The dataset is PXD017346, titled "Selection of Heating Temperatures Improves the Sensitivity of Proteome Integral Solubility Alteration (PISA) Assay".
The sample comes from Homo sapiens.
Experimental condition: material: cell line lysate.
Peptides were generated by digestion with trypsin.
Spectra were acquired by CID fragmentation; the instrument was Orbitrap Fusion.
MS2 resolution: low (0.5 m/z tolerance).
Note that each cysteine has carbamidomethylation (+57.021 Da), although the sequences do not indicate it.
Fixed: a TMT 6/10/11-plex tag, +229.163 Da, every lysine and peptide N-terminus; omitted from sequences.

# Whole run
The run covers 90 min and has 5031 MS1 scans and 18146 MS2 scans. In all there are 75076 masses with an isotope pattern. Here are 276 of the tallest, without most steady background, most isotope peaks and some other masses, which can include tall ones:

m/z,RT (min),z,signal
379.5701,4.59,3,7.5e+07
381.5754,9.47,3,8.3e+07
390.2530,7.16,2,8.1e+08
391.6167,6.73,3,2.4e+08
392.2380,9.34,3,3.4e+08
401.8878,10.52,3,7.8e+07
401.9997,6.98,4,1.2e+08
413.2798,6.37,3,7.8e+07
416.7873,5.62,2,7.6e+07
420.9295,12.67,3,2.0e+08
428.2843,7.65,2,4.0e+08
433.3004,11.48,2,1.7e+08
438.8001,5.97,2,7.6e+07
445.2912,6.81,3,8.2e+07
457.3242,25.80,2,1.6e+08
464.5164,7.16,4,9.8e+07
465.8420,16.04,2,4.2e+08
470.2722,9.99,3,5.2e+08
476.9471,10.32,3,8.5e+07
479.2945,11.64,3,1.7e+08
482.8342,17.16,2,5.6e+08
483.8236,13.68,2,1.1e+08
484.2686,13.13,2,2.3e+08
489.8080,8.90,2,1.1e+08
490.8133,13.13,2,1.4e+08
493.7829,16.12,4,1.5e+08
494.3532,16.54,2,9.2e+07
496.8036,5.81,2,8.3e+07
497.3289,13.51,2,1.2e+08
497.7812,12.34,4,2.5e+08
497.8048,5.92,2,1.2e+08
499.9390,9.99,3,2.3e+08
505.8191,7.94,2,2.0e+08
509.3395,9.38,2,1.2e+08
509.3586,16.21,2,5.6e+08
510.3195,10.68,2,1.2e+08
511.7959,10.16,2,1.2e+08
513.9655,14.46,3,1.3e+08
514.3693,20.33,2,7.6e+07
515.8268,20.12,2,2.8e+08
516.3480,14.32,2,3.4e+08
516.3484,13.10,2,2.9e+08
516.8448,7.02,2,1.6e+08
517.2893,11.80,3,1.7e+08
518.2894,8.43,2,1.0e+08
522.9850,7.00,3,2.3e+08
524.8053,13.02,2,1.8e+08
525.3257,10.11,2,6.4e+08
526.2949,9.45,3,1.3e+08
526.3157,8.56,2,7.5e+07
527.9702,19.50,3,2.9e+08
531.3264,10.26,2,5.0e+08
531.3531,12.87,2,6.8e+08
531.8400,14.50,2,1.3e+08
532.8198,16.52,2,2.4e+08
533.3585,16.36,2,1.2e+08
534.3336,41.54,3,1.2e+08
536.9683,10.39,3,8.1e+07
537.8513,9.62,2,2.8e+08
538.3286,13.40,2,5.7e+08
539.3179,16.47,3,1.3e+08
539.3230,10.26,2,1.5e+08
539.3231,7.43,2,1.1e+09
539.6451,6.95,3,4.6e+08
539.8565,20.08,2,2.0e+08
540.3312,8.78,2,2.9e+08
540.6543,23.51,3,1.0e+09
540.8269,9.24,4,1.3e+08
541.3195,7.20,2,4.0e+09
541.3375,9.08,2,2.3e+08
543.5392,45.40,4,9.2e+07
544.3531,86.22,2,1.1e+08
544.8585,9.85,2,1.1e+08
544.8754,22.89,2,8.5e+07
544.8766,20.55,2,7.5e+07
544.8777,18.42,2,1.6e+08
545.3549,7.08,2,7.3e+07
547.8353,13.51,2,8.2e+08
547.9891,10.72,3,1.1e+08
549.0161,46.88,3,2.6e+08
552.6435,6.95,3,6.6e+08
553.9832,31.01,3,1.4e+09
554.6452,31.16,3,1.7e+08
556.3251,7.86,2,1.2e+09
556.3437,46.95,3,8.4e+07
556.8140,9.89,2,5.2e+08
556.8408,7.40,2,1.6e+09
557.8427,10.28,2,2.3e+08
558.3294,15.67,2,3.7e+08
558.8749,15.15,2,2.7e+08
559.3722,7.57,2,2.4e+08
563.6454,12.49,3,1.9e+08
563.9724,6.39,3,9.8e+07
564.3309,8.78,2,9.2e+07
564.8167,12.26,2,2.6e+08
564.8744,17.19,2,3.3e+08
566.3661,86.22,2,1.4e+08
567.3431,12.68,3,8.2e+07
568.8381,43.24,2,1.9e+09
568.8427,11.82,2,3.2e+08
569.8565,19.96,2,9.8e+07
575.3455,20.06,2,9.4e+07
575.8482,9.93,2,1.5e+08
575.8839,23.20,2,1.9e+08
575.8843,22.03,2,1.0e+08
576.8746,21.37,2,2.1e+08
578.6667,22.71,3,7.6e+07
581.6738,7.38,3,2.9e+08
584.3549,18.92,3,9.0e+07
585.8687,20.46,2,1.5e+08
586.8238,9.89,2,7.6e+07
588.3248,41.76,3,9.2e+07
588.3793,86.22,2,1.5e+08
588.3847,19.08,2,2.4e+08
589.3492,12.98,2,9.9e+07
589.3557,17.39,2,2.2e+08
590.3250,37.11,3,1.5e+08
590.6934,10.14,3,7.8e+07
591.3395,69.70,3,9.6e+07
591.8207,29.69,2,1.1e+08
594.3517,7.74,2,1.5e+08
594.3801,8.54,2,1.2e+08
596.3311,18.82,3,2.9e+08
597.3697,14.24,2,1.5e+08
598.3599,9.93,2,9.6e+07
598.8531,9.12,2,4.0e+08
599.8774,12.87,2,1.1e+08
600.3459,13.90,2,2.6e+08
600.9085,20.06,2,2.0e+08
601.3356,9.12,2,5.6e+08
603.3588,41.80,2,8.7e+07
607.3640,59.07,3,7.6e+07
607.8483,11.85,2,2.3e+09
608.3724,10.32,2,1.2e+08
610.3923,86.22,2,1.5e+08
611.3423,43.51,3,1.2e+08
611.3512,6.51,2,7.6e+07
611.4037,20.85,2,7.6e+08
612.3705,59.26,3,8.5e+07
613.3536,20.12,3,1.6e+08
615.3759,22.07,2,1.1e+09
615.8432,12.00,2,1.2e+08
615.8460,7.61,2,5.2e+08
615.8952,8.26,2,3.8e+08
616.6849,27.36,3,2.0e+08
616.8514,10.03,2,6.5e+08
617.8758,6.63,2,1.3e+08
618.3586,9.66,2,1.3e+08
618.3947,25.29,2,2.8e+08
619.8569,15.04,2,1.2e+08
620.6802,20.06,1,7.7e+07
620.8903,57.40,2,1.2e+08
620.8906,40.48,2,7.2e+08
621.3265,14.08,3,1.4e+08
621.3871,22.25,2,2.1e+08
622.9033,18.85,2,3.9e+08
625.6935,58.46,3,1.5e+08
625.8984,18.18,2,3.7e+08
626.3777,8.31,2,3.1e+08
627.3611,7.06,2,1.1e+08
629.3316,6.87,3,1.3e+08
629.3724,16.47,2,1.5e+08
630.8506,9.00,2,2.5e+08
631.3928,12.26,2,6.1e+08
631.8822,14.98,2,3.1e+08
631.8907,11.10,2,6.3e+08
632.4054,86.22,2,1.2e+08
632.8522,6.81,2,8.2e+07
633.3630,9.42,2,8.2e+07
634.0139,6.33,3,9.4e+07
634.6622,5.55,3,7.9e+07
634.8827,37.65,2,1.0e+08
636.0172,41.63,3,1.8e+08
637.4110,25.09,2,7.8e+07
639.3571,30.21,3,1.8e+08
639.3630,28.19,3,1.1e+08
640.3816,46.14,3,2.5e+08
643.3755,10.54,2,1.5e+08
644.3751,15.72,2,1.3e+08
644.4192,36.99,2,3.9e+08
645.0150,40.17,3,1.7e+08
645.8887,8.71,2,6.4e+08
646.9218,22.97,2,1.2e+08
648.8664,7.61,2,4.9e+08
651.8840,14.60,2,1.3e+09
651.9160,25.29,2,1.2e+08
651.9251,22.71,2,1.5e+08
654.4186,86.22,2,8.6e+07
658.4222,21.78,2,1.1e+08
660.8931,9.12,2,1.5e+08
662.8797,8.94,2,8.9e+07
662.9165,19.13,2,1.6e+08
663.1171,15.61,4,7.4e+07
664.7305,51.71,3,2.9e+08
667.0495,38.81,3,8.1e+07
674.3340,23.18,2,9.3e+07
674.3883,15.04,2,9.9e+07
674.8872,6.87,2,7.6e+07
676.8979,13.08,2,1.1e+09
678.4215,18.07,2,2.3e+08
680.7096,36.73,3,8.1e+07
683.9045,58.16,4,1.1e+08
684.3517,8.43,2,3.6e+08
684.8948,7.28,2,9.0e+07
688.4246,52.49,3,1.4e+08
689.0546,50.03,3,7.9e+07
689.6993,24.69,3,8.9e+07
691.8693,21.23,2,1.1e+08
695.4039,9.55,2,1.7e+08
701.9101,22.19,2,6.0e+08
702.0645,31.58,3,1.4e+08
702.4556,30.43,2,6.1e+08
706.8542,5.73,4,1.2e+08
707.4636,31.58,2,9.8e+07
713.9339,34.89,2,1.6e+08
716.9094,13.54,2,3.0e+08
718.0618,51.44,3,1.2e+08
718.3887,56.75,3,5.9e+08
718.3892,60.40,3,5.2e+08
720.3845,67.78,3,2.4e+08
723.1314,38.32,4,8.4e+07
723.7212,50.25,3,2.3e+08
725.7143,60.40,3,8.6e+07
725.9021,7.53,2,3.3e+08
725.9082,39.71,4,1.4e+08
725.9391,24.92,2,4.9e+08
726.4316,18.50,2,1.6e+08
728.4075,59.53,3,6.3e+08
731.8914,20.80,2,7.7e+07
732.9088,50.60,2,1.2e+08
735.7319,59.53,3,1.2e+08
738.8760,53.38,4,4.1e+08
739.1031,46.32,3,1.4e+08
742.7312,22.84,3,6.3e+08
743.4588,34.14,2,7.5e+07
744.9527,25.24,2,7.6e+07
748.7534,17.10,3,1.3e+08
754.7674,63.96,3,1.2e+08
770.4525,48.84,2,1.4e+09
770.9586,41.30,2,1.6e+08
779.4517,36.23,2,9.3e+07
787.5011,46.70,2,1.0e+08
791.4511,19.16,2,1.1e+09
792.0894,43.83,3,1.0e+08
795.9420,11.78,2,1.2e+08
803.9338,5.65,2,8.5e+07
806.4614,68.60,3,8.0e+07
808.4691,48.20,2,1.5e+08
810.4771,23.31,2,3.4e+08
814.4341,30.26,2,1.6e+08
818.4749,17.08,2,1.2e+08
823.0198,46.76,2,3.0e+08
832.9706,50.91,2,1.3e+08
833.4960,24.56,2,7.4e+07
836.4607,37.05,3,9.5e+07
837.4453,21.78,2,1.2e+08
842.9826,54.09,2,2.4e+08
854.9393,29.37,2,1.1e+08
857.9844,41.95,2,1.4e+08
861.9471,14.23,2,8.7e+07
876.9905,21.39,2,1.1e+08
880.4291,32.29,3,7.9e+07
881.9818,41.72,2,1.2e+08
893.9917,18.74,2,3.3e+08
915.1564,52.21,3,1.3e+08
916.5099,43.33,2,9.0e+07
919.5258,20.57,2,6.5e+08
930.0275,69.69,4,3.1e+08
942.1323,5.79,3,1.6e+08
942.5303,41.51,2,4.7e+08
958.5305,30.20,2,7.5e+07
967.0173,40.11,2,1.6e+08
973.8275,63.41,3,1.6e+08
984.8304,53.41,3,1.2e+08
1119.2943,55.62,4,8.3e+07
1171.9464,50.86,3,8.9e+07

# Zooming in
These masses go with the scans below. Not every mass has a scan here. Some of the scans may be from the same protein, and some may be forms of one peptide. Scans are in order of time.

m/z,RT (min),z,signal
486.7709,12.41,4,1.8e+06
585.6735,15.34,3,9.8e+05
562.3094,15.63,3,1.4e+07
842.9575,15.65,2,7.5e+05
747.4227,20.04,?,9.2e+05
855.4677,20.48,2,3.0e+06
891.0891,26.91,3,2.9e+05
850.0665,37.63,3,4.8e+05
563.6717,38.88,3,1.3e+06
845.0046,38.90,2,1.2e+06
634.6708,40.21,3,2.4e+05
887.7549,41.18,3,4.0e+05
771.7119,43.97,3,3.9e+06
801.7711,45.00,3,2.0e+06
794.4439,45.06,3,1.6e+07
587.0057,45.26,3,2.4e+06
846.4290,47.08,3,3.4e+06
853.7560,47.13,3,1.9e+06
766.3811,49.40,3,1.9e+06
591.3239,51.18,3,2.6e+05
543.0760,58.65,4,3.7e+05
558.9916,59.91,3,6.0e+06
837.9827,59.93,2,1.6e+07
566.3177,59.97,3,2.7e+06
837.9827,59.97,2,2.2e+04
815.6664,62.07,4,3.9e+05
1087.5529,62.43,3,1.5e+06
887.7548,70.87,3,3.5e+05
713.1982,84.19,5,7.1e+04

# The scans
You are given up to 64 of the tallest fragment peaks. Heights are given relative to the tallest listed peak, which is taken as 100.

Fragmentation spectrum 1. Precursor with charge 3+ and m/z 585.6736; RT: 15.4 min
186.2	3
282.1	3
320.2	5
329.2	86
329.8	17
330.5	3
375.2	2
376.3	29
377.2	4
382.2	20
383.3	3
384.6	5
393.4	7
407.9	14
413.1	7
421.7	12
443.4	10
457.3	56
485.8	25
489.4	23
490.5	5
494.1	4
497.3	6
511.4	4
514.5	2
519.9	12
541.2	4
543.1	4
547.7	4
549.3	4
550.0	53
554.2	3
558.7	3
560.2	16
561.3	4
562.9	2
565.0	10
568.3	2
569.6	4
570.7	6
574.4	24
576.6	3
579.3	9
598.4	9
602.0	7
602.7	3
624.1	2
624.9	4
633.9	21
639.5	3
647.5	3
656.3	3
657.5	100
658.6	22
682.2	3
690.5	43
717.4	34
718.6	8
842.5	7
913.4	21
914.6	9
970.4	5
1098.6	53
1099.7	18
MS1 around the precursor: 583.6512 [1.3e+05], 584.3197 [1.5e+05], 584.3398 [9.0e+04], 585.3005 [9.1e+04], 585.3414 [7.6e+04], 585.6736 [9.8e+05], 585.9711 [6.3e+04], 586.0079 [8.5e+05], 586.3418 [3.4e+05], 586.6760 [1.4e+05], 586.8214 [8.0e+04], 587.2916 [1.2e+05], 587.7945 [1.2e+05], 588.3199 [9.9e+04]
Best match: GESVDPVGQPALK [very high, 99%]
Protein: Activator of 90 kDa heat shock protein ATPase homolog 1 (AHSA1, O95433)
Peak labels: 329.2 -> y4++, 376.3 -> y1, 377.2 -> y1 isotope, 407.9 -> b6++, 421.7 -> y6++, 457.3 -> b7++, 485.8 -> b8++, 489.4 -> y2, 490.5 -> y2 isotope, 519.9 -> y8++, 550.0 -> b9++, 574.4 -> a4, 598.4 -> b10++, 624.9 -> b11-H2O++, 633.9 -> b11++, 639.5 -> y4-H2O, 657.5 -> y4, 658.6 -> y4 isotope, 690.5 -> b12++, 717.4 -> b5, 718.6 -> b5 isotope, 842.5 -> y6, 913.4 -> b7, 914.6 -> b7 isotope, 1098.6 -> b9, 1099.7 -> b9 isotope

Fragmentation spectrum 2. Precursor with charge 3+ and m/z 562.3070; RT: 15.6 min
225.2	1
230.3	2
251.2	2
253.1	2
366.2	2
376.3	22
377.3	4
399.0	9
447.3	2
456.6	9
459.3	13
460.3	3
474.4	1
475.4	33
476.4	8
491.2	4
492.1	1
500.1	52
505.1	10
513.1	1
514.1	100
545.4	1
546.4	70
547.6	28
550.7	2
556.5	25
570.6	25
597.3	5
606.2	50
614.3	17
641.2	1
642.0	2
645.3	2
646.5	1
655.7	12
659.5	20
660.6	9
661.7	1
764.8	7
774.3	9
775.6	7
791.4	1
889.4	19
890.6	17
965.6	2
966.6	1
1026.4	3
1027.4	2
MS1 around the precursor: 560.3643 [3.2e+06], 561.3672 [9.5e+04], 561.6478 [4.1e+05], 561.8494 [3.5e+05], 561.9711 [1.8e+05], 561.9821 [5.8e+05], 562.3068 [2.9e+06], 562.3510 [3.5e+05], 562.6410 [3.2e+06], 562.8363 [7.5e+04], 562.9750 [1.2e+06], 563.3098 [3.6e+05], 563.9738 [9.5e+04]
Best match: NDWEDHLAVK [very high, 99%]
Protein: Heat shock protein HSP 90-beta (HSP90AB1, P08238) (or a close relative)
Peak labels: 376.3 -> y1, 377.3 -> y1 isotope, 399.0 -> y5++, 456.6 -> y6++, 459.3 -> b2, 460.3 -> b2 isotope, 475.4 -> y2, 476.4 -> y2 isotope, 514.1 -> b6++, 546.4 -> y3, 556.5 -> precursor-H2O+++, 570.6 -> b7++, 606.2 -> b8++, 614.3 -> y8++, 645.3 -> b3, 655.7 -> b9++, 659.5 -> y4, 660.6 -> y4 isotope, 774.3 -> b4, 889.4 -> b5, 1026.4 -> b6

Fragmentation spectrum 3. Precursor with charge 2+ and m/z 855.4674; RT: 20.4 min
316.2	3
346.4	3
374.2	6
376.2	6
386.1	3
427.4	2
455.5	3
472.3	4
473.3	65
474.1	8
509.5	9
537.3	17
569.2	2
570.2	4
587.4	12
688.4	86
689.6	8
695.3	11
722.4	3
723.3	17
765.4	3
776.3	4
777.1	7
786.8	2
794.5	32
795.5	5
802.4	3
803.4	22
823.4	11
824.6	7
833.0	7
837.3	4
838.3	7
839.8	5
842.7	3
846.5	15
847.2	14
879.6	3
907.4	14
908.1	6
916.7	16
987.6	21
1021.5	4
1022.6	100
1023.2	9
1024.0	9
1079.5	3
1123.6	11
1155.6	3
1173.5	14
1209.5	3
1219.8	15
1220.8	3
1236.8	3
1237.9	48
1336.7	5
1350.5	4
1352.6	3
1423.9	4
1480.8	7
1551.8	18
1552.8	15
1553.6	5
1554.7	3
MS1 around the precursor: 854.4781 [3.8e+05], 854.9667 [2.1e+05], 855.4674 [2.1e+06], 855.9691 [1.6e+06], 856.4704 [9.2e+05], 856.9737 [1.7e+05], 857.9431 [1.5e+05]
Best match: GSYWAIDTNPK [very high, 99%]
Protein: Forkhead box protein J3 (FOXJ3, Q9UPW0)
Peak labels: 346.4 -> a2, 374.2 -> b2, 376.2 -> y1, 473.3 -> y2, 474.1 -> y2 isotope, 509.5 -> a3, 537.3 -> b3, 587.4 -> y3, 688.4 -> y4, 695.3 -> a4, 723.3 -> b4, 776.3 -> b5-H2O, 794.5 -> b5, 795.5 -> b5 isotope, 803.4 -> y5, 846.5 -> precursor-H2O++, 907.4 -> b6, 916.7 -> y6, 987.6 -> y7, 1022.6 -> b7, 1123.6 -> b8, 1155.6 -> y8-H2O, 1173.5 -> y8, 1209.5 -> a9, 1219.8 -> b9-H2O, 1220.8 -> b9-H2O isotope, 1237.9 -> b9, 1336.7 -> y9, 1423.9 -> y10

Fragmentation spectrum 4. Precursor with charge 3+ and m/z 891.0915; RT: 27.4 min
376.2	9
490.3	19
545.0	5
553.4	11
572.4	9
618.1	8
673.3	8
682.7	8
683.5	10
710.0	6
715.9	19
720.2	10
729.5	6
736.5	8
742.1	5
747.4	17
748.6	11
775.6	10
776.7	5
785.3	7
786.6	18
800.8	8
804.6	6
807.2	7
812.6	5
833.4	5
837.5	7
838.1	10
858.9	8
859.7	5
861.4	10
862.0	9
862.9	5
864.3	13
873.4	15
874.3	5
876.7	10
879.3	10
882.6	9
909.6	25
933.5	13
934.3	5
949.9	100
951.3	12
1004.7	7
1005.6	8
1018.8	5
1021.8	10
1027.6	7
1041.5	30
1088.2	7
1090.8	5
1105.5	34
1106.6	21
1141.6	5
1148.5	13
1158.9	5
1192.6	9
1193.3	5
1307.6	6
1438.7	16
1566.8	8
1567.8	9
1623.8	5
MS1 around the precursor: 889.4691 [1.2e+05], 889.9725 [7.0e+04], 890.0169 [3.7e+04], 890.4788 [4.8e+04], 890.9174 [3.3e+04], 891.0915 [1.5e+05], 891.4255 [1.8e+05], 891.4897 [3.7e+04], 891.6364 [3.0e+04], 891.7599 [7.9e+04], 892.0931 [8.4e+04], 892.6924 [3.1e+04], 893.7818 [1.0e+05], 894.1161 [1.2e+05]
Best match: DNLTLW(diox)TSDMQGDGEEQNK [high, 85%]
Protein: 14-3-3 protein epsilon (YWHAE, P62258)
Peak labels: 376.2 -> y1, 490.3 -> y2, 553.4 -> y8++ or b7++, 572.4 -> b3, 673.3 -> b4, 682.7 -> y10++, 720.2 -> b10++, 729.5 -> y4-H2O, 747.4 -> y4, 786.6 -> b5, 812.6 -> b12++, 861.4 -> b13-H2O++ or b13-NH3++, 933.5 -> y6, 1027.6 -> b16++, 1041.5 -> y16-H2O++, 1105.5 -> y8 or b7, 1148.5 -> b18++, 1192.6 -> b8, 1307.6 -> b9, 1438.7 -> b10, 1623.8 -> b12

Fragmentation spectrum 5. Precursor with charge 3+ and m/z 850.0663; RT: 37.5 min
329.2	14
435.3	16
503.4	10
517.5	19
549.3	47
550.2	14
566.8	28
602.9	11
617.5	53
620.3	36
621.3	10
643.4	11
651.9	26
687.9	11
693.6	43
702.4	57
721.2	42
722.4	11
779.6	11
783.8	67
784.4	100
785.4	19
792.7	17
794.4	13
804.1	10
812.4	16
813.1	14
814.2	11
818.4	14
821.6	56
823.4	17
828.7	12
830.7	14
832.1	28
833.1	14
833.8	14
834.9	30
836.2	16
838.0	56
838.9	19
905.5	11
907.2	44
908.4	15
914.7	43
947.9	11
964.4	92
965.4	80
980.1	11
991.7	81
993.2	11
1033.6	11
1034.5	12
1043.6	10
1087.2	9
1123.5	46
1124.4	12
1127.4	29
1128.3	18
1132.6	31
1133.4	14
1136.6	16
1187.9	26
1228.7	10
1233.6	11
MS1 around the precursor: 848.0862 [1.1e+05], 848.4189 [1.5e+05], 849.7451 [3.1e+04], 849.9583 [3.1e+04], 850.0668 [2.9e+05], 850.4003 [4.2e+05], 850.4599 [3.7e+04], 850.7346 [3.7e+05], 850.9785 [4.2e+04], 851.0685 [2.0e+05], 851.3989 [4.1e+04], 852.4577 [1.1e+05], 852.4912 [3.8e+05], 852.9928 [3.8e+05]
Best match: VSSPCCIVTSTYGWTANMER [very high, 99%]
Protein: Heat shock protein HSP 90-beta (HSP90AB1, P08238)
Peak labels: 329.2 -> b1, 435.3 -> y3, 503.4 -> b3, 549.3 -> y4, 550.2 -> y4 isotope, 620.3 -> y5, 621.3 -> y5 isotope, 651.9 -> b10-H2O++, 702.4 -> b11-H2O++, 721.2 -> y6, 722.4 -> y6 isotope, 783.8 -> b12-H2O++, 812.4 -> b13-H2O++, 821.6 -> b13++, 905.5 -> b14-H2O++, 907.2 -> y7, 908.4 -> y7 isotope, 914.7 -> b14++, 964.4 -> y8, 991.7 -> b16-H2O++, 1033.6 -> b7, 1123.5 -> b18++, 1127.4 -> y9, 1128.3 -> y9 isotope, 1132.6 -> b8, 1133.4 -> b8 isotope, 1228.7 -> y10, 1233.6 -> b9

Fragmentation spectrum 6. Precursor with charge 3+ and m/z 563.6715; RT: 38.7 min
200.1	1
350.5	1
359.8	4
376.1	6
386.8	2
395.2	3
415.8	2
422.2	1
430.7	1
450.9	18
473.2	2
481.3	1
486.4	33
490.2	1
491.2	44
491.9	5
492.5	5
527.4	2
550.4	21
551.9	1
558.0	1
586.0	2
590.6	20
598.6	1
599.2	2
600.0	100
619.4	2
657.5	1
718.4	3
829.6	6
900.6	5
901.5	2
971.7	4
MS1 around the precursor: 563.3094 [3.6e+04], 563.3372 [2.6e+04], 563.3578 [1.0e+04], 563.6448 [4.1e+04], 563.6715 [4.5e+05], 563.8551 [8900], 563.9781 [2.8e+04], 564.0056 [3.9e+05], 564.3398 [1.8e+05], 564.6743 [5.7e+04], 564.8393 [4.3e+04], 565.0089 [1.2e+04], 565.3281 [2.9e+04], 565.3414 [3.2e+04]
Best match: ELFPIAAQVDK [very high, 99%]
Protein: Short-chain specific acyl-CoA dehydrogenase, mitochondrial (ACADS, P16219)
Peak labels: 359.8 -> y4++, 376.1 -> y1, 395.2 -> y5++, 450.9 -> b6++, 473.2 -> y2-H2O, 486.4 -> b7++, 491.2 -> y2, 550.4 -> b8++, 590.6 -> y3, 600.0 -> b9++, 619.4 -> b3, 718.4 -> y4, 829.6 -> b5, 900.6 -> b6, 901.5 -> b6 isotope, 971.7 -> b7

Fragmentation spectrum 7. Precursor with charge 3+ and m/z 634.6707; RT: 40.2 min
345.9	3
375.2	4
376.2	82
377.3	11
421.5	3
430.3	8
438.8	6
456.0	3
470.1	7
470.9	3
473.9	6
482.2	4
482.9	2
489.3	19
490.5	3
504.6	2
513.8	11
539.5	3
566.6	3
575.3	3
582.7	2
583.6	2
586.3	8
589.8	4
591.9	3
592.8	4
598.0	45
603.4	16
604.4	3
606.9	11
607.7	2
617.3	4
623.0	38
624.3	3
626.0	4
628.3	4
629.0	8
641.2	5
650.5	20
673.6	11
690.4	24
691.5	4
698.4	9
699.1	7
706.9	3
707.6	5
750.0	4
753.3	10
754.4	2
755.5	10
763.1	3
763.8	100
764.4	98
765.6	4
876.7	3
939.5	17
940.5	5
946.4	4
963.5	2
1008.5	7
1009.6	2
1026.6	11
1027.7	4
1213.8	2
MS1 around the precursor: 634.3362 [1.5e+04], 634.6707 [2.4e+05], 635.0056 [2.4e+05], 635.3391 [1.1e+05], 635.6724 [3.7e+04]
Best match: YTQMWSWSNIK [very high, 99%]
Protein: Intermembrane lipid transfer protein VPS13C (VPS13C, Q709C8)
Peak labels: 376.2 -> y1, 377.3 -> y1 isotope, 438.8 -> y5++, 489.3 -> y2, 490.5 -> y2 isotope, 513.8 -> b6++, 575.3 -> y7++, 598.0 -> b7-H2O++, 603.4 -> y3, 606.9 -> b7++, 629.0 -> precursor-H2O+++, 650.5 -> b8++, 690.4 -> y4, 691.5 -> y4 isotope, 698.4 -> b9-H2O++, 753.3 -> b4, 754.4 -> b4 isotope, 755.5 -> y10++, 763.8 -> b10++, 876.7 -> y5, 939.5 -> b5, 940.5 -> b5 isotope, 963.5 -> y6, 1026.6 -> b6, 1027.7 -> b6 isotope

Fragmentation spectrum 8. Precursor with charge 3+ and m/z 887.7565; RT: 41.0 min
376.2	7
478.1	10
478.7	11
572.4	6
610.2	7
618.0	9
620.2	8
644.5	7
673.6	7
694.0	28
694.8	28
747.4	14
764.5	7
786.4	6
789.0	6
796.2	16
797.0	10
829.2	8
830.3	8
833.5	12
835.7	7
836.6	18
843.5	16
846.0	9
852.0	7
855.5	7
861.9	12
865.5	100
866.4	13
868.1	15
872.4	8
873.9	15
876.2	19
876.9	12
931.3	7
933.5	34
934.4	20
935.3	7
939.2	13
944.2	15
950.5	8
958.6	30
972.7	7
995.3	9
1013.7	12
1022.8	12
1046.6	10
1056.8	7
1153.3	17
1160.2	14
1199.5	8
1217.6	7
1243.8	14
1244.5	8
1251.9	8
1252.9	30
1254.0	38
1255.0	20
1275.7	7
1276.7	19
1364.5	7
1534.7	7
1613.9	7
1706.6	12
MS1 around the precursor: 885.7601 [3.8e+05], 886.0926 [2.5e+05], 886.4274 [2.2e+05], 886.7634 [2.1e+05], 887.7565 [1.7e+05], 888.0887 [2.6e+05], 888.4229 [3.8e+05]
Best match: DNLTLWTSDMQGDGEEQNK plus a sodium ion in place of a proton (+21.982 Da), site not determined [low, 40%]
Protein: 14-3-3 protein epsilon (YWHAE, P62258), if the peptide is right
Peak labels: 376.2 -> y1, 572.4 -> b3, 673.6 -> b4, 694.0 -> y10++, 694.8 -> b10-H2O++, 747.4 -> y4, 786.4 -> b5, 796.2 -> b12++, 836.6 -> y13-H2O++, 972.7 -> b6, 995.3 -> y15++, 1013.7 -> b16-H2O++, 1022.8 -> b16++, 1275.7 -> b9, 1534.7 -> b11, 1706.6 -> b13

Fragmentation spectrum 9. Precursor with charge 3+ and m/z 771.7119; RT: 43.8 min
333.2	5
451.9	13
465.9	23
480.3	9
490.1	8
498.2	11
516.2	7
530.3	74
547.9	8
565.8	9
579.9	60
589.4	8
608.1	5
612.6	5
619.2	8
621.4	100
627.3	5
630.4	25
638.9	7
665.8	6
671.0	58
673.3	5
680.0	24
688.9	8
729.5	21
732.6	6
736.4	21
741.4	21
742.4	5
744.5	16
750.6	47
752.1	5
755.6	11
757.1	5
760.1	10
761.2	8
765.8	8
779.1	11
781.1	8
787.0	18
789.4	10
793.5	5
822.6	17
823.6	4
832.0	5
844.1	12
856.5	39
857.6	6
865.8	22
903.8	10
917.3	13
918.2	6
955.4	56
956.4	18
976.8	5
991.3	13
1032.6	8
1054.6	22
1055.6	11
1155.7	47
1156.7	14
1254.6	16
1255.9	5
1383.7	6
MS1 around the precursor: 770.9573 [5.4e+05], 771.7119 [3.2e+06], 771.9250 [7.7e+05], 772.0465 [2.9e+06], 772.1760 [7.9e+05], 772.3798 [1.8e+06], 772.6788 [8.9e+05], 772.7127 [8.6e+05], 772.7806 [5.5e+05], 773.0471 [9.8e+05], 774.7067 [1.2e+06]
Best match: LM(ox)MDGHEVTVVDNFFTGR [moderate, 70%] / LMM(ox)DGHEVTVVDNFFTGR [very low, 25%]
Localization is not certain.
Protein: UDP-glucuronic acid decarboxylase 1 (UXS1, Q8NBZ7)
Peak labels (first sequence): 333.2 -> y3, 465.9 -> b6++, 480.3 -> y4, 530.3 -> b7++, 579.9 -> b8++, 621.4 -> b3, 627.3 -> y5, 630.4 -> b9++, 671.0 -> b10-H2O++, 680.0 -> b10++, 729.5 -> b11++, 736.4 -> b4, 741.4 -> y6, 742.4 -> y6 isotope, 752.1 -> y13-H2O++, 765.8 -> precursor-H2O+++, 787.0 -> b12++, 789.4 -> y14++, 793.5 -> b5, 844.1 -> b13++, 856.5 -> y7, 857.6 -> y7 isotope, 917.3 -> b14++, 955.4 -> y8, 956.4 -> y8 isotope, 991.3 -> b15++, 1032.6 -> b16-H2O++, 1054.6 -> y9, 1055.6 -> y9 isotope, 1155.7 -> y10, 1156.7 -> y10 isotope, 1254.6 -> y11, 1383.7 -> y12

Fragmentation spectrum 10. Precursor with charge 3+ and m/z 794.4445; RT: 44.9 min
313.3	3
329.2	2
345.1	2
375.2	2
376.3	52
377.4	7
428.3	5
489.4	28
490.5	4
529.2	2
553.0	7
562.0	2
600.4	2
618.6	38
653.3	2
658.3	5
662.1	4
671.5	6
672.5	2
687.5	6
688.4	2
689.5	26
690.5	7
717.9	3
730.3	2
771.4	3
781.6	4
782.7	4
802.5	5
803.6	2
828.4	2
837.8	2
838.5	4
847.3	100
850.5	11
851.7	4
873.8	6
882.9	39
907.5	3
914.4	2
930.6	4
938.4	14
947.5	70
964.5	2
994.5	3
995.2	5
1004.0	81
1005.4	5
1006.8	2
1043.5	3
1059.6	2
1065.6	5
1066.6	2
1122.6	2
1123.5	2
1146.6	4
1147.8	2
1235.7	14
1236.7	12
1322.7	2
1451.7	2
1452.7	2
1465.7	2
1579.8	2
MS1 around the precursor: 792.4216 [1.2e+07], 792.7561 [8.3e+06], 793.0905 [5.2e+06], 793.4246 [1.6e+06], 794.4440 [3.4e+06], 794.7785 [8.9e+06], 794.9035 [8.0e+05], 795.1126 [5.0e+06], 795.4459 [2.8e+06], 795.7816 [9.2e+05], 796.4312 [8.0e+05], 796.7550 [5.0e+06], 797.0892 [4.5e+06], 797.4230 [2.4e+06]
Best match: VVCVYGGTGISEQIAELK [very high, 99%]
Protein: Probable ATP-dependent RNA helicase DDX46 (DDX46, Q7L014)
Peak labels: 329.2 -> b1, 376.3 -> y1, 377.4 -> y1 isotope, 428.3 -> b2, 489.4 -> y2, 490.5 -> y2 isotope, 553.0 -> b9-H2O++, 562.0 -> b9++, 600.4 -> y3-H2O, 618.6 -> b10++ or y3, 671.5 -> y4-H2O, 672.5 -> y4-H2O isotope, 687.5 -> b4, 688.4 -> b4 isotope, 689.5 -> y4, 690.5 -> y4 isotope, 781.6 -> b13-H2O++, 802.5 -> y5, 803.6 -> y5 isotope, 847.3 -> b14++, 850.5 -> b5, 851.7 -> b5 isotope, 882.9 -> b15++, 907.5 -> b6, 930.6 -> y6, 938.4 -> b16-H2O++ or b16-NH3++, 947.5 -> b16++, 964.5 -> b7, 994.5 -> b17-H2O++, 1004.0 -> b17++, 1059.6 -> y7, 1065.6 -> b8, 1066.6 -> b8 isotope, 1122.6 -> b9, 1123.5 -> b9 isotope, 1146.6 -> y8, 1147.8 -> y8 isotope, 1235.7 -> b10, 1236.7 -> b10 isotope, 1322.7 -> b11, 1451.7 -> b12, 1452.7 -> b12 isotope, 1579.8 -> b13

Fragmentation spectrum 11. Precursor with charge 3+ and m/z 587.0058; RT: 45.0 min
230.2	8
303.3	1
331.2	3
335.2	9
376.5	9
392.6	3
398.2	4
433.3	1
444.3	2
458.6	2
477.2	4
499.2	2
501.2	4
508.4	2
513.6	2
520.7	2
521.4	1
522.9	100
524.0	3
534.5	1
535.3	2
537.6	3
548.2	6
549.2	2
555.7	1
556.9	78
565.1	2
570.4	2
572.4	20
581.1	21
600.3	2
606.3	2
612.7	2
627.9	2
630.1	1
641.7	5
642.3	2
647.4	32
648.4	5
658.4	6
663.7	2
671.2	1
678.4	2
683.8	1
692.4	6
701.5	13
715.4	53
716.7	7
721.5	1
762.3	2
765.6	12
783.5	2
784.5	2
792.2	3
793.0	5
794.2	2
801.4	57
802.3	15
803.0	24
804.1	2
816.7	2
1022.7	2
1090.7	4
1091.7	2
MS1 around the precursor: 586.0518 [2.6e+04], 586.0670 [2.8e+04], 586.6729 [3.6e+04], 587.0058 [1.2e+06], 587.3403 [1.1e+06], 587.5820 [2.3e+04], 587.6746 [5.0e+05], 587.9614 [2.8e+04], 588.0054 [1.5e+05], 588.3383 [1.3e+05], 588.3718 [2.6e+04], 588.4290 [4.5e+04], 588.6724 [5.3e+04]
Best match: TLGVDFIDVATK, carrying a sodium ion in place of a proton (+21.982 Da) at an undetermined site [high, 90%]
Protein: Carbamoyl-phosphate synthase [ammonia], mitochondrial (CPS1, P31327)
Peak labels: 331.2 -> b1, 376.5 -> y1, 444.3 -> b2, 477.2 -> y2, 501.2 -> b3, 522.9 -> y7++, 548.2 -> y3, 549.2 -> y3 isotope, 556.9 -> b8++, 572.4 -> a4, 581.1 -> precursor-H2O+++, 600.3 -> b4, 647.4 -> y4, 648.4 -> y4 isotope, 658.4 -> y10++, 692.4 -> b11++, 715.4 -> b5, 784.5 -> y5

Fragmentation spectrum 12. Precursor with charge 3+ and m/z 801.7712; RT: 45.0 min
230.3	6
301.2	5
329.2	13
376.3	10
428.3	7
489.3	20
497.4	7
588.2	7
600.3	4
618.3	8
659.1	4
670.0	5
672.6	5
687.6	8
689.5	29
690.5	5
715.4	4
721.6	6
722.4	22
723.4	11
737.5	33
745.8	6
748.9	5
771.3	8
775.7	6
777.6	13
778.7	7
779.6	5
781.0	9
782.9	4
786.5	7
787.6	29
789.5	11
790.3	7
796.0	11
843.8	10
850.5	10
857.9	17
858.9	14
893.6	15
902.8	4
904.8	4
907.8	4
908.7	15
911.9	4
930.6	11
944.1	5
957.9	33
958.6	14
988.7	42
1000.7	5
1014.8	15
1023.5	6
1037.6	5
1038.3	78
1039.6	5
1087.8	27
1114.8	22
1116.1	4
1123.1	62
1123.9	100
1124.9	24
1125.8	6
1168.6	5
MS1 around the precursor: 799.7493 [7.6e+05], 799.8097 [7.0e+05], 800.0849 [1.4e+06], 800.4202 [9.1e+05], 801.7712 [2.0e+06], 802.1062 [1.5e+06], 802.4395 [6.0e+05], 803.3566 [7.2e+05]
Relative to scan 10, the neutral mass is about 21.98 Da heavier. Recurring here: scan 10's b1, b2, b4, b5, y1, y2, y4 and y6. Moved by the same mass, divided by the ion's charge: that scan's b14++ to 857.9, b15++ to 893.6, b17++ to 1014.8, y8 to 1168.6.
Best match: VVCVYGGTGISEQIAELK plus a sodium ion in place of a proton (+21.982 Da), site not determined [high, 90%]
Protein: Probable ATP-dependent RNA helicase DDX46 (DDX46, Q7L014)
Peak labels: 301.2 -> a1, 329.2 -> b1, 376.3 -> y1, 428.3 -> b2, 489.3 -> y2, 588.2 -> b3, 600.3 -> y3-H2O, 618.3 -> y3 or b10++, 670.0 -> y10++, 687.6 -> b4, 689.5 -> y4, 690.5 -> y4 isotope, 737.5 -> b12++, 748.9 -> y12++, 777.6 -> y13++, 796.0 -> precursor-H2O+++, 850.5 -> b5, 857.9 -> b14++, 893.6 -> b15++, 908.7 -> y15++, 930.6 -> y6, 957.9 -> b16++, 988.7 -> y16++, 1014.8 -> b17++, 1038.3 -> y17++, 1168.6 -> y8

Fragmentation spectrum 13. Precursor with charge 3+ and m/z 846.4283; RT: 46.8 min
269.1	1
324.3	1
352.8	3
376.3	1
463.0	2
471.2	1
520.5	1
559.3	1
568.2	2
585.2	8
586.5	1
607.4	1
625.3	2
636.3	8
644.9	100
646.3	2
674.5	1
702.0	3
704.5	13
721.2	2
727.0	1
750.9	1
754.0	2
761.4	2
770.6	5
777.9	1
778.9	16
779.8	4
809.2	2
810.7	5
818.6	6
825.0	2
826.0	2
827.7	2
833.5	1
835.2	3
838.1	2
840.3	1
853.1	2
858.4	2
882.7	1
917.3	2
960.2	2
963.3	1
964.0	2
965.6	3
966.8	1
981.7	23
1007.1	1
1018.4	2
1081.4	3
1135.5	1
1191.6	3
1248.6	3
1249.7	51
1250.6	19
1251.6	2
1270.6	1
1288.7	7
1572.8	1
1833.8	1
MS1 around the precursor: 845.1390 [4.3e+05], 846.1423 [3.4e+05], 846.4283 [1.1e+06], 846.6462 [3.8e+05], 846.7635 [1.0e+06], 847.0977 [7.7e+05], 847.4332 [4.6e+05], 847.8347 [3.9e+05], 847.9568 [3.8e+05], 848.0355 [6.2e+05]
Best match: LGDFFGDPGNPPEFNPSGSK [very high, 99%]
Protein: General transcription factor IIH subunit 3 (GTF2H3, Q13889)
Peak labels: 352.8 -> y5++, 636.3 -> y10-H2O++ or y10-NH3++, 644.9 -> y10++, 702.0 -> y11++, 704.5 -> y5, 778.9 -> y13++, 818.6 -> y6, 827.7 -> y14-H2O++, 917.3 -> b15++, 965.6 -> y7, 981.7 -> b7, 1081.4 -> b19++, 1191.6 -> y9, 1249.7 -> b10, 1250.6 -> b10 isotope, 1288.7 -> y10, 1572.8 -> b13

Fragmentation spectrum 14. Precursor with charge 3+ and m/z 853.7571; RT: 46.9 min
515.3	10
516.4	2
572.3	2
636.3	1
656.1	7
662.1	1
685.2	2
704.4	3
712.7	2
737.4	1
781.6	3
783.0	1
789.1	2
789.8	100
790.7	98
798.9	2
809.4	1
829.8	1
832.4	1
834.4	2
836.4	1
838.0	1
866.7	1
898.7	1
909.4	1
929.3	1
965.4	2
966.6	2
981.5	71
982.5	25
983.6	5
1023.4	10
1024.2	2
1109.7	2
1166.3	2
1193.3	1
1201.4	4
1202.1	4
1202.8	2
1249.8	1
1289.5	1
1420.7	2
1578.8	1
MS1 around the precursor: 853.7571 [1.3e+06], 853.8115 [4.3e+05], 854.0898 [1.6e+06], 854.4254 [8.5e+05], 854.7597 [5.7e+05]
Best match: LGDFFGDPGNPPEFNPSGSK plus a sodium ion in place of a proton (+21.982 Da), site not determined [low, 40%]
Protein: General transcription factor IIH subunit 3 (GTF2H3, Q13889), if the peptide is right
Peak labels: 515.3 -> b3, 516.4 -> b3 isotope, 656.1 -> y10++, 704.4 -> y5, 789.1 -> b13-H2O++, 789.8 -> y13++, 981.5 -> b7, 982.5 -> b7 isotope, 1023.4 -> y17++

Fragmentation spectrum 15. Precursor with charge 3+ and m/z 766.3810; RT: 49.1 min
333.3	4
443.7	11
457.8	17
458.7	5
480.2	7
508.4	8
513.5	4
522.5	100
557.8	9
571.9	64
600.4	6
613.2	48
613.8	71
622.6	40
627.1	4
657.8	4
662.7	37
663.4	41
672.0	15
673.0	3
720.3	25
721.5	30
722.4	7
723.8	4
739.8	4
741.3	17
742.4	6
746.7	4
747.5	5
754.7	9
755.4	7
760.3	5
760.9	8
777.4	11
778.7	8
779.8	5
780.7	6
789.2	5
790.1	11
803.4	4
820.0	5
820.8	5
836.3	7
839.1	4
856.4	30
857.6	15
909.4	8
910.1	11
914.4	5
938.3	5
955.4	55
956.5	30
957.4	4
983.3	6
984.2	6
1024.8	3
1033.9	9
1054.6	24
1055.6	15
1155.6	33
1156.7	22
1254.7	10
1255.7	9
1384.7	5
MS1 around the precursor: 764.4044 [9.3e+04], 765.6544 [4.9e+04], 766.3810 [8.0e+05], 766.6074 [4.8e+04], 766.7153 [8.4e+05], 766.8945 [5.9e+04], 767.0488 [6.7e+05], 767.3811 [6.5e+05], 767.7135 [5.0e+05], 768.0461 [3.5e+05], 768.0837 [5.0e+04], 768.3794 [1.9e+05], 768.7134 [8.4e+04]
Best match: LMMDGHEVTVVDNFFTGR [very high, 99%]
Protein: UDP-glucuronic acid decarboxylase 1 (UXS1, Q8NBZ7)
Peak labels: 333.3 -> y3, 457.8 -> b6++, 480.2 -> y4, 522.5 -> b7++, 571.9 -> b8++, 622.6 -> b9++, 672.0 -> b10++, 720.3 -> b4, 721.5 -> b11++, 741.3 -> y6, 742.4 -> y6 isotope, 760.9 -> y13++, 777.4 -> b5, 778.7 -> b12++, 856.4 -> y7, 857.6 -> y7 isotope, 909.4 -> b14++, 914.4 -> b6, 955.4 -> y8, 956.5 -> y8 isotope, 1033.9 -> b16++, 1054.6 -> y9, 1055.6 -> y9 isotope, 1155.6 -> y10, 1156.7 -> y10 isotope, 1254.7 -> y11, 1255.7 -> y11 isotope

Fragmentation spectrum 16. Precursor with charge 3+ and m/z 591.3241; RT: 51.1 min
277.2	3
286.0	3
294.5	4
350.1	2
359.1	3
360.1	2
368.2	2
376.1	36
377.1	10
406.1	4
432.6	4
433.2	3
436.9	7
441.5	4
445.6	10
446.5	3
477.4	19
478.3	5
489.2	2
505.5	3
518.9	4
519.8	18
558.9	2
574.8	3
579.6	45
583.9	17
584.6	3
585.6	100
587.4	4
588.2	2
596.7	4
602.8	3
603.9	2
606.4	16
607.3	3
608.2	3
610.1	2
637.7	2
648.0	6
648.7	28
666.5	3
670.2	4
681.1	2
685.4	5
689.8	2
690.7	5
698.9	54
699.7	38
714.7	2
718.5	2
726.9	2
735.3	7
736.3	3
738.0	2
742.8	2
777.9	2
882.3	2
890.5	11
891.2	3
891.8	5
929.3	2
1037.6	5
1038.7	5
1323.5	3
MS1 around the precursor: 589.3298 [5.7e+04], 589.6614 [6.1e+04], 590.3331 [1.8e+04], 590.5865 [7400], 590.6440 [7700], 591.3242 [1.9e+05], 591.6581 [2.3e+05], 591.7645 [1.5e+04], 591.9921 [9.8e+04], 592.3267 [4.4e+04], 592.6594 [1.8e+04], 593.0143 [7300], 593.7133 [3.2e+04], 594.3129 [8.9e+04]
Best match: ESLMSLFEETK [very high, 99%]
Protein: Telomerase-binding protein EST1A (SMG6, Q86US8)
Peak labels: 376.1 -> y1, 377.1 -> y1 isotope, 445.6 -> b6++, 477.4 -> y2, 478.3 -> y2 isotope, 574.8 -> b8-H2O++, 583.9 -> b8++, 585.6 -> precursor-H2O+++, 606.4 -> y3, 648.7 -> b9++, 698.9 -> b10++, 735.3 -> y4, 736.3 -> y4 isotope, 890.5 -> b6, 1037.6 -> b7

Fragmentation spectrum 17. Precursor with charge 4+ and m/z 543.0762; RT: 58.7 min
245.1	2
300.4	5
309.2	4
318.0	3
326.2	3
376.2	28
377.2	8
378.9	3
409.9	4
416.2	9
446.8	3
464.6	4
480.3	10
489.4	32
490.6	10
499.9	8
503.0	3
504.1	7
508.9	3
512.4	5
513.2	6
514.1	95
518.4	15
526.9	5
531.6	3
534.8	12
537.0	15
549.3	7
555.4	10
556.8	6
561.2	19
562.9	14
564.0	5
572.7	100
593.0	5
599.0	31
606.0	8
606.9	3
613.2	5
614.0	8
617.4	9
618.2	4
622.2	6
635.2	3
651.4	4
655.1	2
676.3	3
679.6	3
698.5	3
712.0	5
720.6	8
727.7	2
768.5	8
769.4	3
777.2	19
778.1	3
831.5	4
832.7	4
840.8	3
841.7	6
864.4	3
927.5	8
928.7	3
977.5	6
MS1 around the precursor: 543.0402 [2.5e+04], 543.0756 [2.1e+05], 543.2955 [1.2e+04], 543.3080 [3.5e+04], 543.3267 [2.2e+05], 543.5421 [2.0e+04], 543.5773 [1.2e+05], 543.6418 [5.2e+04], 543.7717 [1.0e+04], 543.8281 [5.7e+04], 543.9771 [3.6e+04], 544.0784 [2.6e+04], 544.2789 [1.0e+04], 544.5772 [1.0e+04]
Best match: LGIWGGNVALDNLQIK [very high, 99%]
Protein: Intermembrane lipid transfer protein VPS13C (VPS13C, Q709C8)
Peak labels: 376.2 -> y1, 377.2 -> y1 isotope, 480.3 -> y6++, 489.4 -> y2, 513.2 -> b3, 514.1 -> b8++, 537.0 -> y7++, 572.7 -> y8++, 606.0 -> b10++, 617.4 -> y3, 777.2 -> b13++, 927.5 -> b7, 928.7 -> b7 isotope

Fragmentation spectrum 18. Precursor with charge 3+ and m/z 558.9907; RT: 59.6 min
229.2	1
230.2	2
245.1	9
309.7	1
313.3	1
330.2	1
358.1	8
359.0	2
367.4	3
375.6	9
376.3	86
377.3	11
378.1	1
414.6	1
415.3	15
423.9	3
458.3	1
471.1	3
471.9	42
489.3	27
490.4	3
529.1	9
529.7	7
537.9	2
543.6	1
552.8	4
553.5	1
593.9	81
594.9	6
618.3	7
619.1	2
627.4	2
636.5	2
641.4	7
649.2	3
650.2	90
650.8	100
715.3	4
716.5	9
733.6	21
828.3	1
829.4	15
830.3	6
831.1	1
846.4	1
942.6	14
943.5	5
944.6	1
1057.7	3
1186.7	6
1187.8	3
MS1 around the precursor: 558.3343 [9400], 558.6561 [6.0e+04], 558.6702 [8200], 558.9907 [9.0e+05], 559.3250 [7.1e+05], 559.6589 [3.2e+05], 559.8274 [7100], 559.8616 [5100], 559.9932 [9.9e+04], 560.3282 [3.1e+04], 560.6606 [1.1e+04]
Best match: DIEEIIDELK [very high, 99%]
Protein: NADH dehydrogenase [ubiquinone] flavoprotein 2, mitochondrial (NDUFV2, P19404)
Peak labels: 245.1 -> y2++, 367.4 -> y4++, 376.3 -> y1, 377.3 -> y1 isotope, 423.9 -> y5++, 471.9 -> b6++, 489.3 -> y2, 490.4 -> y2 isotope, 529.1 -> b7++, 593.9 -> b8++, 618.3 -> y3, 641.4 -> b9-H2O++, 650.8 -> b9++, 715.3 -> y4-H2O, 716.5 -> b4, 733.6 -> y4, 829.4 -> b5, 830.3 -> b5 isotope, 942.6 -> b6, 943.5 -> b6 isotope, 1057.7 -> b7, 1186.7 -> b8, 1187.8 -> b8 isotope

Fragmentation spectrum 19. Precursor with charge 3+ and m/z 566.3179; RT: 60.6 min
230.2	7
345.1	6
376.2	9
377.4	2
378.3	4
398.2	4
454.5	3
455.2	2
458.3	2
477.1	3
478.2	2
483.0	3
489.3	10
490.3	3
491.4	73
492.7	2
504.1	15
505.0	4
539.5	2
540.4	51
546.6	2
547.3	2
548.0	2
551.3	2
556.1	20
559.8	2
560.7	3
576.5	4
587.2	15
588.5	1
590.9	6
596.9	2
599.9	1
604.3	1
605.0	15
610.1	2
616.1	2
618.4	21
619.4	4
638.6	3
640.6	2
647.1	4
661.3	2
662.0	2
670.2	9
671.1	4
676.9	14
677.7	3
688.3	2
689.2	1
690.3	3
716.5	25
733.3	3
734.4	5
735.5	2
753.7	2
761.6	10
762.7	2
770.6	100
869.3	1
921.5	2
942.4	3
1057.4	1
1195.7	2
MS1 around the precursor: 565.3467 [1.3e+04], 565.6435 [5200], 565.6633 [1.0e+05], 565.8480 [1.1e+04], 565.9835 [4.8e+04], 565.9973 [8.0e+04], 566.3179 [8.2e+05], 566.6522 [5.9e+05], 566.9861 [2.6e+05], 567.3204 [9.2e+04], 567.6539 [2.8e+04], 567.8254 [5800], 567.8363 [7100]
Compared with scan 18, this peptide measures about 21.98 Da heavier. Recurring here: scan 18's b4, b6, y1, y2 and y3. Shifted by that mass, divided by the ion's charge: scan 18's b7++ to 540.4, b8++ to 605.0, y4++ to 378.3.
Best match: DIEEIIDELK and a sodium ion in place of a proton (+21.982 Da), position not fixed by the fragments [high, 90%]
Protein: NADH dehydrogenase [ubiquinone] flavoprotein 2, mitochondrial (NDUFV2, P19404)
Peak labels: 345.1 -> b1, 376.2 -> y1, 377.4 -> y1 isotope, 378.3 -> y4++, 458.3 -> b2, 489.3 -> y2, 490.3 -> y2 isotope, 491.4 -> y6++, 540.4 -> b7++, 556.1 -> y7++, 587.2 -> b3, 605.0 -> b8++, 618.4 -> y3, 619.4 -> y3 isotope, 676.9 -> y9++, 716.5 -> b4, 942.4 -> b6

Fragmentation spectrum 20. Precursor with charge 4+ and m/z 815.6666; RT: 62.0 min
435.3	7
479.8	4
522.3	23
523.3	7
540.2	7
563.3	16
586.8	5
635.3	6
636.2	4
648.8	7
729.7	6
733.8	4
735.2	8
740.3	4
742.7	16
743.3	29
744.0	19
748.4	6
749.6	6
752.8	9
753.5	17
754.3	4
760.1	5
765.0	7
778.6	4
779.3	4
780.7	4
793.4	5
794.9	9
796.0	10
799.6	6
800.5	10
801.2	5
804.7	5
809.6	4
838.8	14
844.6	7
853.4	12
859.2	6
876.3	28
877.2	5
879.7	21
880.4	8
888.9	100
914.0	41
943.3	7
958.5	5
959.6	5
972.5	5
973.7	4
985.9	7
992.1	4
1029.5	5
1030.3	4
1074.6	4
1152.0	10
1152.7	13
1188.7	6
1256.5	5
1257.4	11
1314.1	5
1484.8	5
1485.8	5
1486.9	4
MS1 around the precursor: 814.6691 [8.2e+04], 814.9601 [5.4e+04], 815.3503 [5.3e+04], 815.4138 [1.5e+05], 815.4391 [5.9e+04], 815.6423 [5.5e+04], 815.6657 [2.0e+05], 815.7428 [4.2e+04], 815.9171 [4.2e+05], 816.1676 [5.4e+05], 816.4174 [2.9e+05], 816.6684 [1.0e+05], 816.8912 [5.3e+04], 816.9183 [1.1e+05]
Best match: YNFGGHGDCGPIISAPAQDDPILLSFIR [high, 90%]
Protein: Mediator of RNA polymerase II transcription subunit 13-like (MED13L, Q71F56)
Peak labels: 435.3 -> y3, 479.8 -> y8++, 522.3 -> y4, 523.3 -> y4 isotope, 635.3 -> y5, 743.3 -> y13++, 744.0 -> b12-H2O++, 748.4 -> y6, 752.8 -> b12++, 778.6 -> y14++, 809.6 -> b13++, 879.7 -> b15-H2O++, 958.5 -> y8, 972.5 -> b17++, 1152.0 -> b20++, 1188.7 -> y10, 1256.5 -> b22++, 1484.8 -> y13, 1485.8 -> y13 isotope

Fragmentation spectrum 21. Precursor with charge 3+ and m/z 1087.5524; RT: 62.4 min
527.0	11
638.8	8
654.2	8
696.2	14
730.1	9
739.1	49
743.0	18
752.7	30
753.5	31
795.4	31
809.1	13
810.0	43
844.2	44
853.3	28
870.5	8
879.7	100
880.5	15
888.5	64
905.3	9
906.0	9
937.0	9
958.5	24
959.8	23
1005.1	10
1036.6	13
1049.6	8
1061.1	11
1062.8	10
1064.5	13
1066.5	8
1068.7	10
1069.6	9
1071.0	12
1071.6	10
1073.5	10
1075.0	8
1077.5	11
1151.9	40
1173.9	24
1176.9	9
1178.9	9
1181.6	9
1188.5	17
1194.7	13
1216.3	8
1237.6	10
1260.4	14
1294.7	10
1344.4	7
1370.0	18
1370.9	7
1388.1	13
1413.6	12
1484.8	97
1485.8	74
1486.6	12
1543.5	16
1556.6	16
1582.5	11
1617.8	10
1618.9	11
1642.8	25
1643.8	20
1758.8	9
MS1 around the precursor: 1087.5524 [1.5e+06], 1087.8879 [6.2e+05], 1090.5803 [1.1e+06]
Best match: YNFGGHGDCGPIISAPAQDDPILLSFIR at M+1 [high, 90%]
Protein: Mediator of RNA polymerase II transcription subunit 13-like (MED13L, Q71F56)
Peak labels: 638.8 -> b10-H2O++, 654.2 -> b3, 696.2 -> b11++, 743.0 -> y13++, 853.3 -> b14++, 879.7 -> b15-H2O++ or b15-NH3++, 888.5 -> b15++, 905.3 -> b6, 937.0 -> b16++, 958.5 -> y8, 1036.6 -> b18++, 1049.6 -> a8, 1073.5 -> y9, 1077.5 -> b8, 1151.9 -> b20++, 1188.5 -> y10, 1237.6 -> b9 or y23-H2O++, 1294.7 -> y25-H2O++ or b10, 1370.0 -> b24++, 1413.6 -> b25++, 1484.8 -> y13, 1485.8 -> y13 isotope, 1486.6 -> b12-H2O or b26++, 1543.5 -> b27++, 1617.8 -> b13, 1618.9 -> b13 isotope, 1642.8 -> y15, 1643.8 -> y15 isotope

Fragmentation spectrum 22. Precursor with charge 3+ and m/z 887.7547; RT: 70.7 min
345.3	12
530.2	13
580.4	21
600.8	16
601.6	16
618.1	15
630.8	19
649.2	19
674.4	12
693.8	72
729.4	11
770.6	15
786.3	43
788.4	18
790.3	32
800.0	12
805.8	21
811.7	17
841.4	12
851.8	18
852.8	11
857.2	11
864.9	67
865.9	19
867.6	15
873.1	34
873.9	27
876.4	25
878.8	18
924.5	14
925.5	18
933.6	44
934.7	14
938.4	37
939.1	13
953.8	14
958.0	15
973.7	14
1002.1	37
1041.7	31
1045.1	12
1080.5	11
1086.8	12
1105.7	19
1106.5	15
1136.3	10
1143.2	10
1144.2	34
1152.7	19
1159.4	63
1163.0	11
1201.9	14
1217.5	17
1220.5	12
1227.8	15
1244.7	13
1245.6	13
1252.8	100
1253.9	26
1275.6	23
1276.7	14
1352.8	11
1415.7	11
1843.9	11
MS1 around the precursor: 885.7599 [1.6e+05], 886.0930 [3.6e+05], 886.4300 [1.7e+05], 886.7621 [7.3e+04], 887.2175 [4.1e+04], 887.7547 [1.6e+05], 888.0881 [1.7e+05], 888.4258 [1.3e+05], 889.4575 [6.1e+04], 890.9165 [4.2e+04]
Best match: DNLTLWTSDMQGDGEEQNK + a sodium ion in place of a proton (+21.982 Da) (site open) [low, 40%]
Protein: 14-3-3 protein epsilon (YWHAE, P62258), if the peptide is right
Peak labels: 618.1 -> y3, 693.8 -> y10++, 729.4 -> y4-H2O, 786.3 -> b5, 864.9 -> b13++, 876.4 -> y5, 933.6 -> y6, 934.7 -> y6 isotope, 938.4 -> y14++, 958.0 -> b15++, 1086.8 -> b17++, 1159.4 -> y18++, 1275.6 -> b9, 1276.7 -> b9 isotope

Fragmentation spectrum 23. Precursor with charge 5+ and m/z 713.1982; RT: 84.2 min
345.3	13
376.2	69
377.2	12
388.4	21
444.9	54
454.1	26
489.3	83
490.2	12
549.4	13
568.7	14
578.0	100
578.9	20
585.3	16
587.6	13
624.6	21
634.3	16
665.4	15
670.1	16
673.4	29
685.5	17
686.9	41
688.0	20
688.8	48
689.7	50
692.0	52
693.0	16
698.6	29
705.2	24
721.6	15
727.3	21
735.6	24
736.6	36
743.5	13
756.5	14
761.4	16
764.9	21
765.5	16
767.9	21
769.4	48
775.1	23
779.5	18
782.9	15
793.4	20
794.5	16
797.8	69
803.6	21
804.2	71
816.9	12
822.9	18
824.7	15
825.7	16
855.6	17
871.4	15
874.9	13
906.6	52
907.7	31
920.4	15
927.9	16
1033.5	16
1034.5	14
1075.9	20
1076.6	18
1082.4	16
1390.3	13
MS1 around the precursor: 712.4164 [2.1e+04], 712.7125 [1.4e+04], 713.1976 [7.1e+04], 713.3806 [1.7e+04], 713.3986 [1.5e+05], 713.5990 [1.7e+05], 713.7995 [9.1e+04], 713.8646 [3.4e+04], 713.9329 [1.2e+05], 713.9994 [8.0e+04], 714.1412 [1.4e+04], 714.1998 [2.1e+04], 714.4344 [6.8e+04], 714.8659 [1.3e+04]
Best match: SYLLSLPTGDVPMDGMSVSDLGPVVLSLLK [high, 90%]
Protein: NmrA-like family domain-containing protein 1 (NMRAL1, Q9HBL8)
Peak labels: 345.3 -> y4++, 376.2 -> y1, 377.2 -> y1 isotope, 489.3 -> y2, 490.2 -> y2 isotope, 549.4 -> y8++, 578.0 -> y9++, 689.7 -> y4, 692.0 -> y11++, 735.6 -> y12++, 765.5 -> a5, 793.4 -> b5, 906.6 -> b6, 907.7 -> b6 isotope

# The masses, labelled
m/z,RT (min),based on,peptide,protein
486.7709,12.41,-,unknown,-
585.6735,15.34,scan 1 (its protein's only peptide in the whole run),GESVDPVGQPALK,AHSA1 (rests on one peptide)
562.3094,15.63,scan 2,NDWEDHLAVK,HSP90AB1 (or a close relative)
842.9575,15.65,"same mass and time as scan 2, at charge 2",NDWEDHLAVK,HSP90AB1 (or a close relative)
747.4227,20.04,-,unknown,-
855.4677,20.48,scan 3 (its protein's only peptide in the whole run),GSYWAIDTNPK,FOXJ3 (rests on one peptide)
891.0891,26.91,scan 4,DNLTLW(diox)TSDMQGDGEEQNK,YWHAE
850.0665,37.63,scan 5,VSSPCCIVTSTYGWTANMER,HSP90AB1
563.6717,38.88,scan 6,ELFPIAAQVDK,ACADS
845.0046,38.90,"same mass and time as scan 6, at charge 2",ELFPIAAQVDK,ACADS
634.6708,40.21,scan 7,YTQMWSWSNIK,VPS13C
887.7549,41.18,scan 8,"DNLTLWTSDMQGDGEEQNK and a sodium ion in place of a proton (+21.982 Da), position not fixed by the fragments (only a guess)","YWHAE, if the peptide is right"
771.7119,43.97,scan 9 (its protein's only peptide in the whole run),LM(ox)MDGHEVTVVDNFFTGR (site uncertain),UXS1 (rests on one peptide)
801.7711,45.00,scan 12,VVCVYGGTGISEQIAELK + a sodium ion in place of a proton (+21.982 Da) (site open),DDX46
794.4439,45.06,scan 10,VVCVYGGTGISEQIAELK,DDX46
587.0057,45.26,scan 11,TLGVDFIDVATK with a sodium ion in place of a proton (+21.982 Da); the site is not settled,CPS1
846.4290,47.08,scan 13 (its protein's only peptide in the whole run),LGDFFGDPGNPPEFNPSGSK,GTF2H3 (rests on one peptide)
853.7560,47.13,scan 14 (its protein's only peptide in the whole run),LGDFFGDPGNPPEFNPSGSK + a sodium ion in place of a proton (+21.982 Da) (site open) (only a guess),"GTF2H3, if the peptide is right (rests on one peptide)"
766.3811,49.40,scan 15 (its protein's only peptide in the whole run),LMMDGHEVTVVDNFFTGR,UXS1 (rests on one peptide)
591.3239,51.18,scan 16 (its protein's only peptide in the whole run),ESLMSLFEETK,SMG6 (rests on one peptide)
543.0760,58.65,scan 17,LGIWGGNVALDNLQIK,VPS13C
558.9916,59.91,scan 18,DIEEIIDELK,NDUFV2
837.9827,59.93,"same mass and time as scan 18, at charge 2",DIEEIIDELK,NDUFV2
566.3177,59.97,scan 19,DIEEIIDELK with a sodium ion in place of a proton (+21.982 Da) (unlocalised),NDUFV2
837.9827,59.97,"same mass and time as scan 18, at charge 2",DIEEIIDELK,NDUFV2
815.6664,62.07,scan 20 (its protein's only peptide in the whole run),YNFGGHGDCGPIISAPAQDDPILLSFIR,MED13L (rests on one peptide)
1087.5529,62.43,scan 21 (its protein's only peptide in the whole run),YNFGGHGDCGPIISAPAQDDPILLSFIR at M+1,MED13L (rests on one peptide)
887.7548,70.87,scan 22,"DNLTLWTSDMQGDGEEQNK and a sodium ion in place of a proton (+21.982 Da), position not fixed by the fragments (only a guess)","YWHAE, if the peptide is right"
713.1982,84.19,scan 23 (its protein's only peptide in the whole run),SYLLSLPTGDVPMDGMSVSDLGPVVLSLLK,NMRAL1 (rests on one peptide)

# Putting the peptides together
- Scans 2 and 5: 2 peptides of Heat shock protein HSP 90-beta (HSP90AB1, P08238). These scans cover residues 310-319 and 585-604 of its 724 residues. 1 of the peptides could also come from a close relative.
- Scans 7 and 17: 2 peptides of Intermembrane lipid transfer protein VPS13C (VPS13C, Q709C8). These scans cover residues 29-44 and 389-399 of its 3753 residues.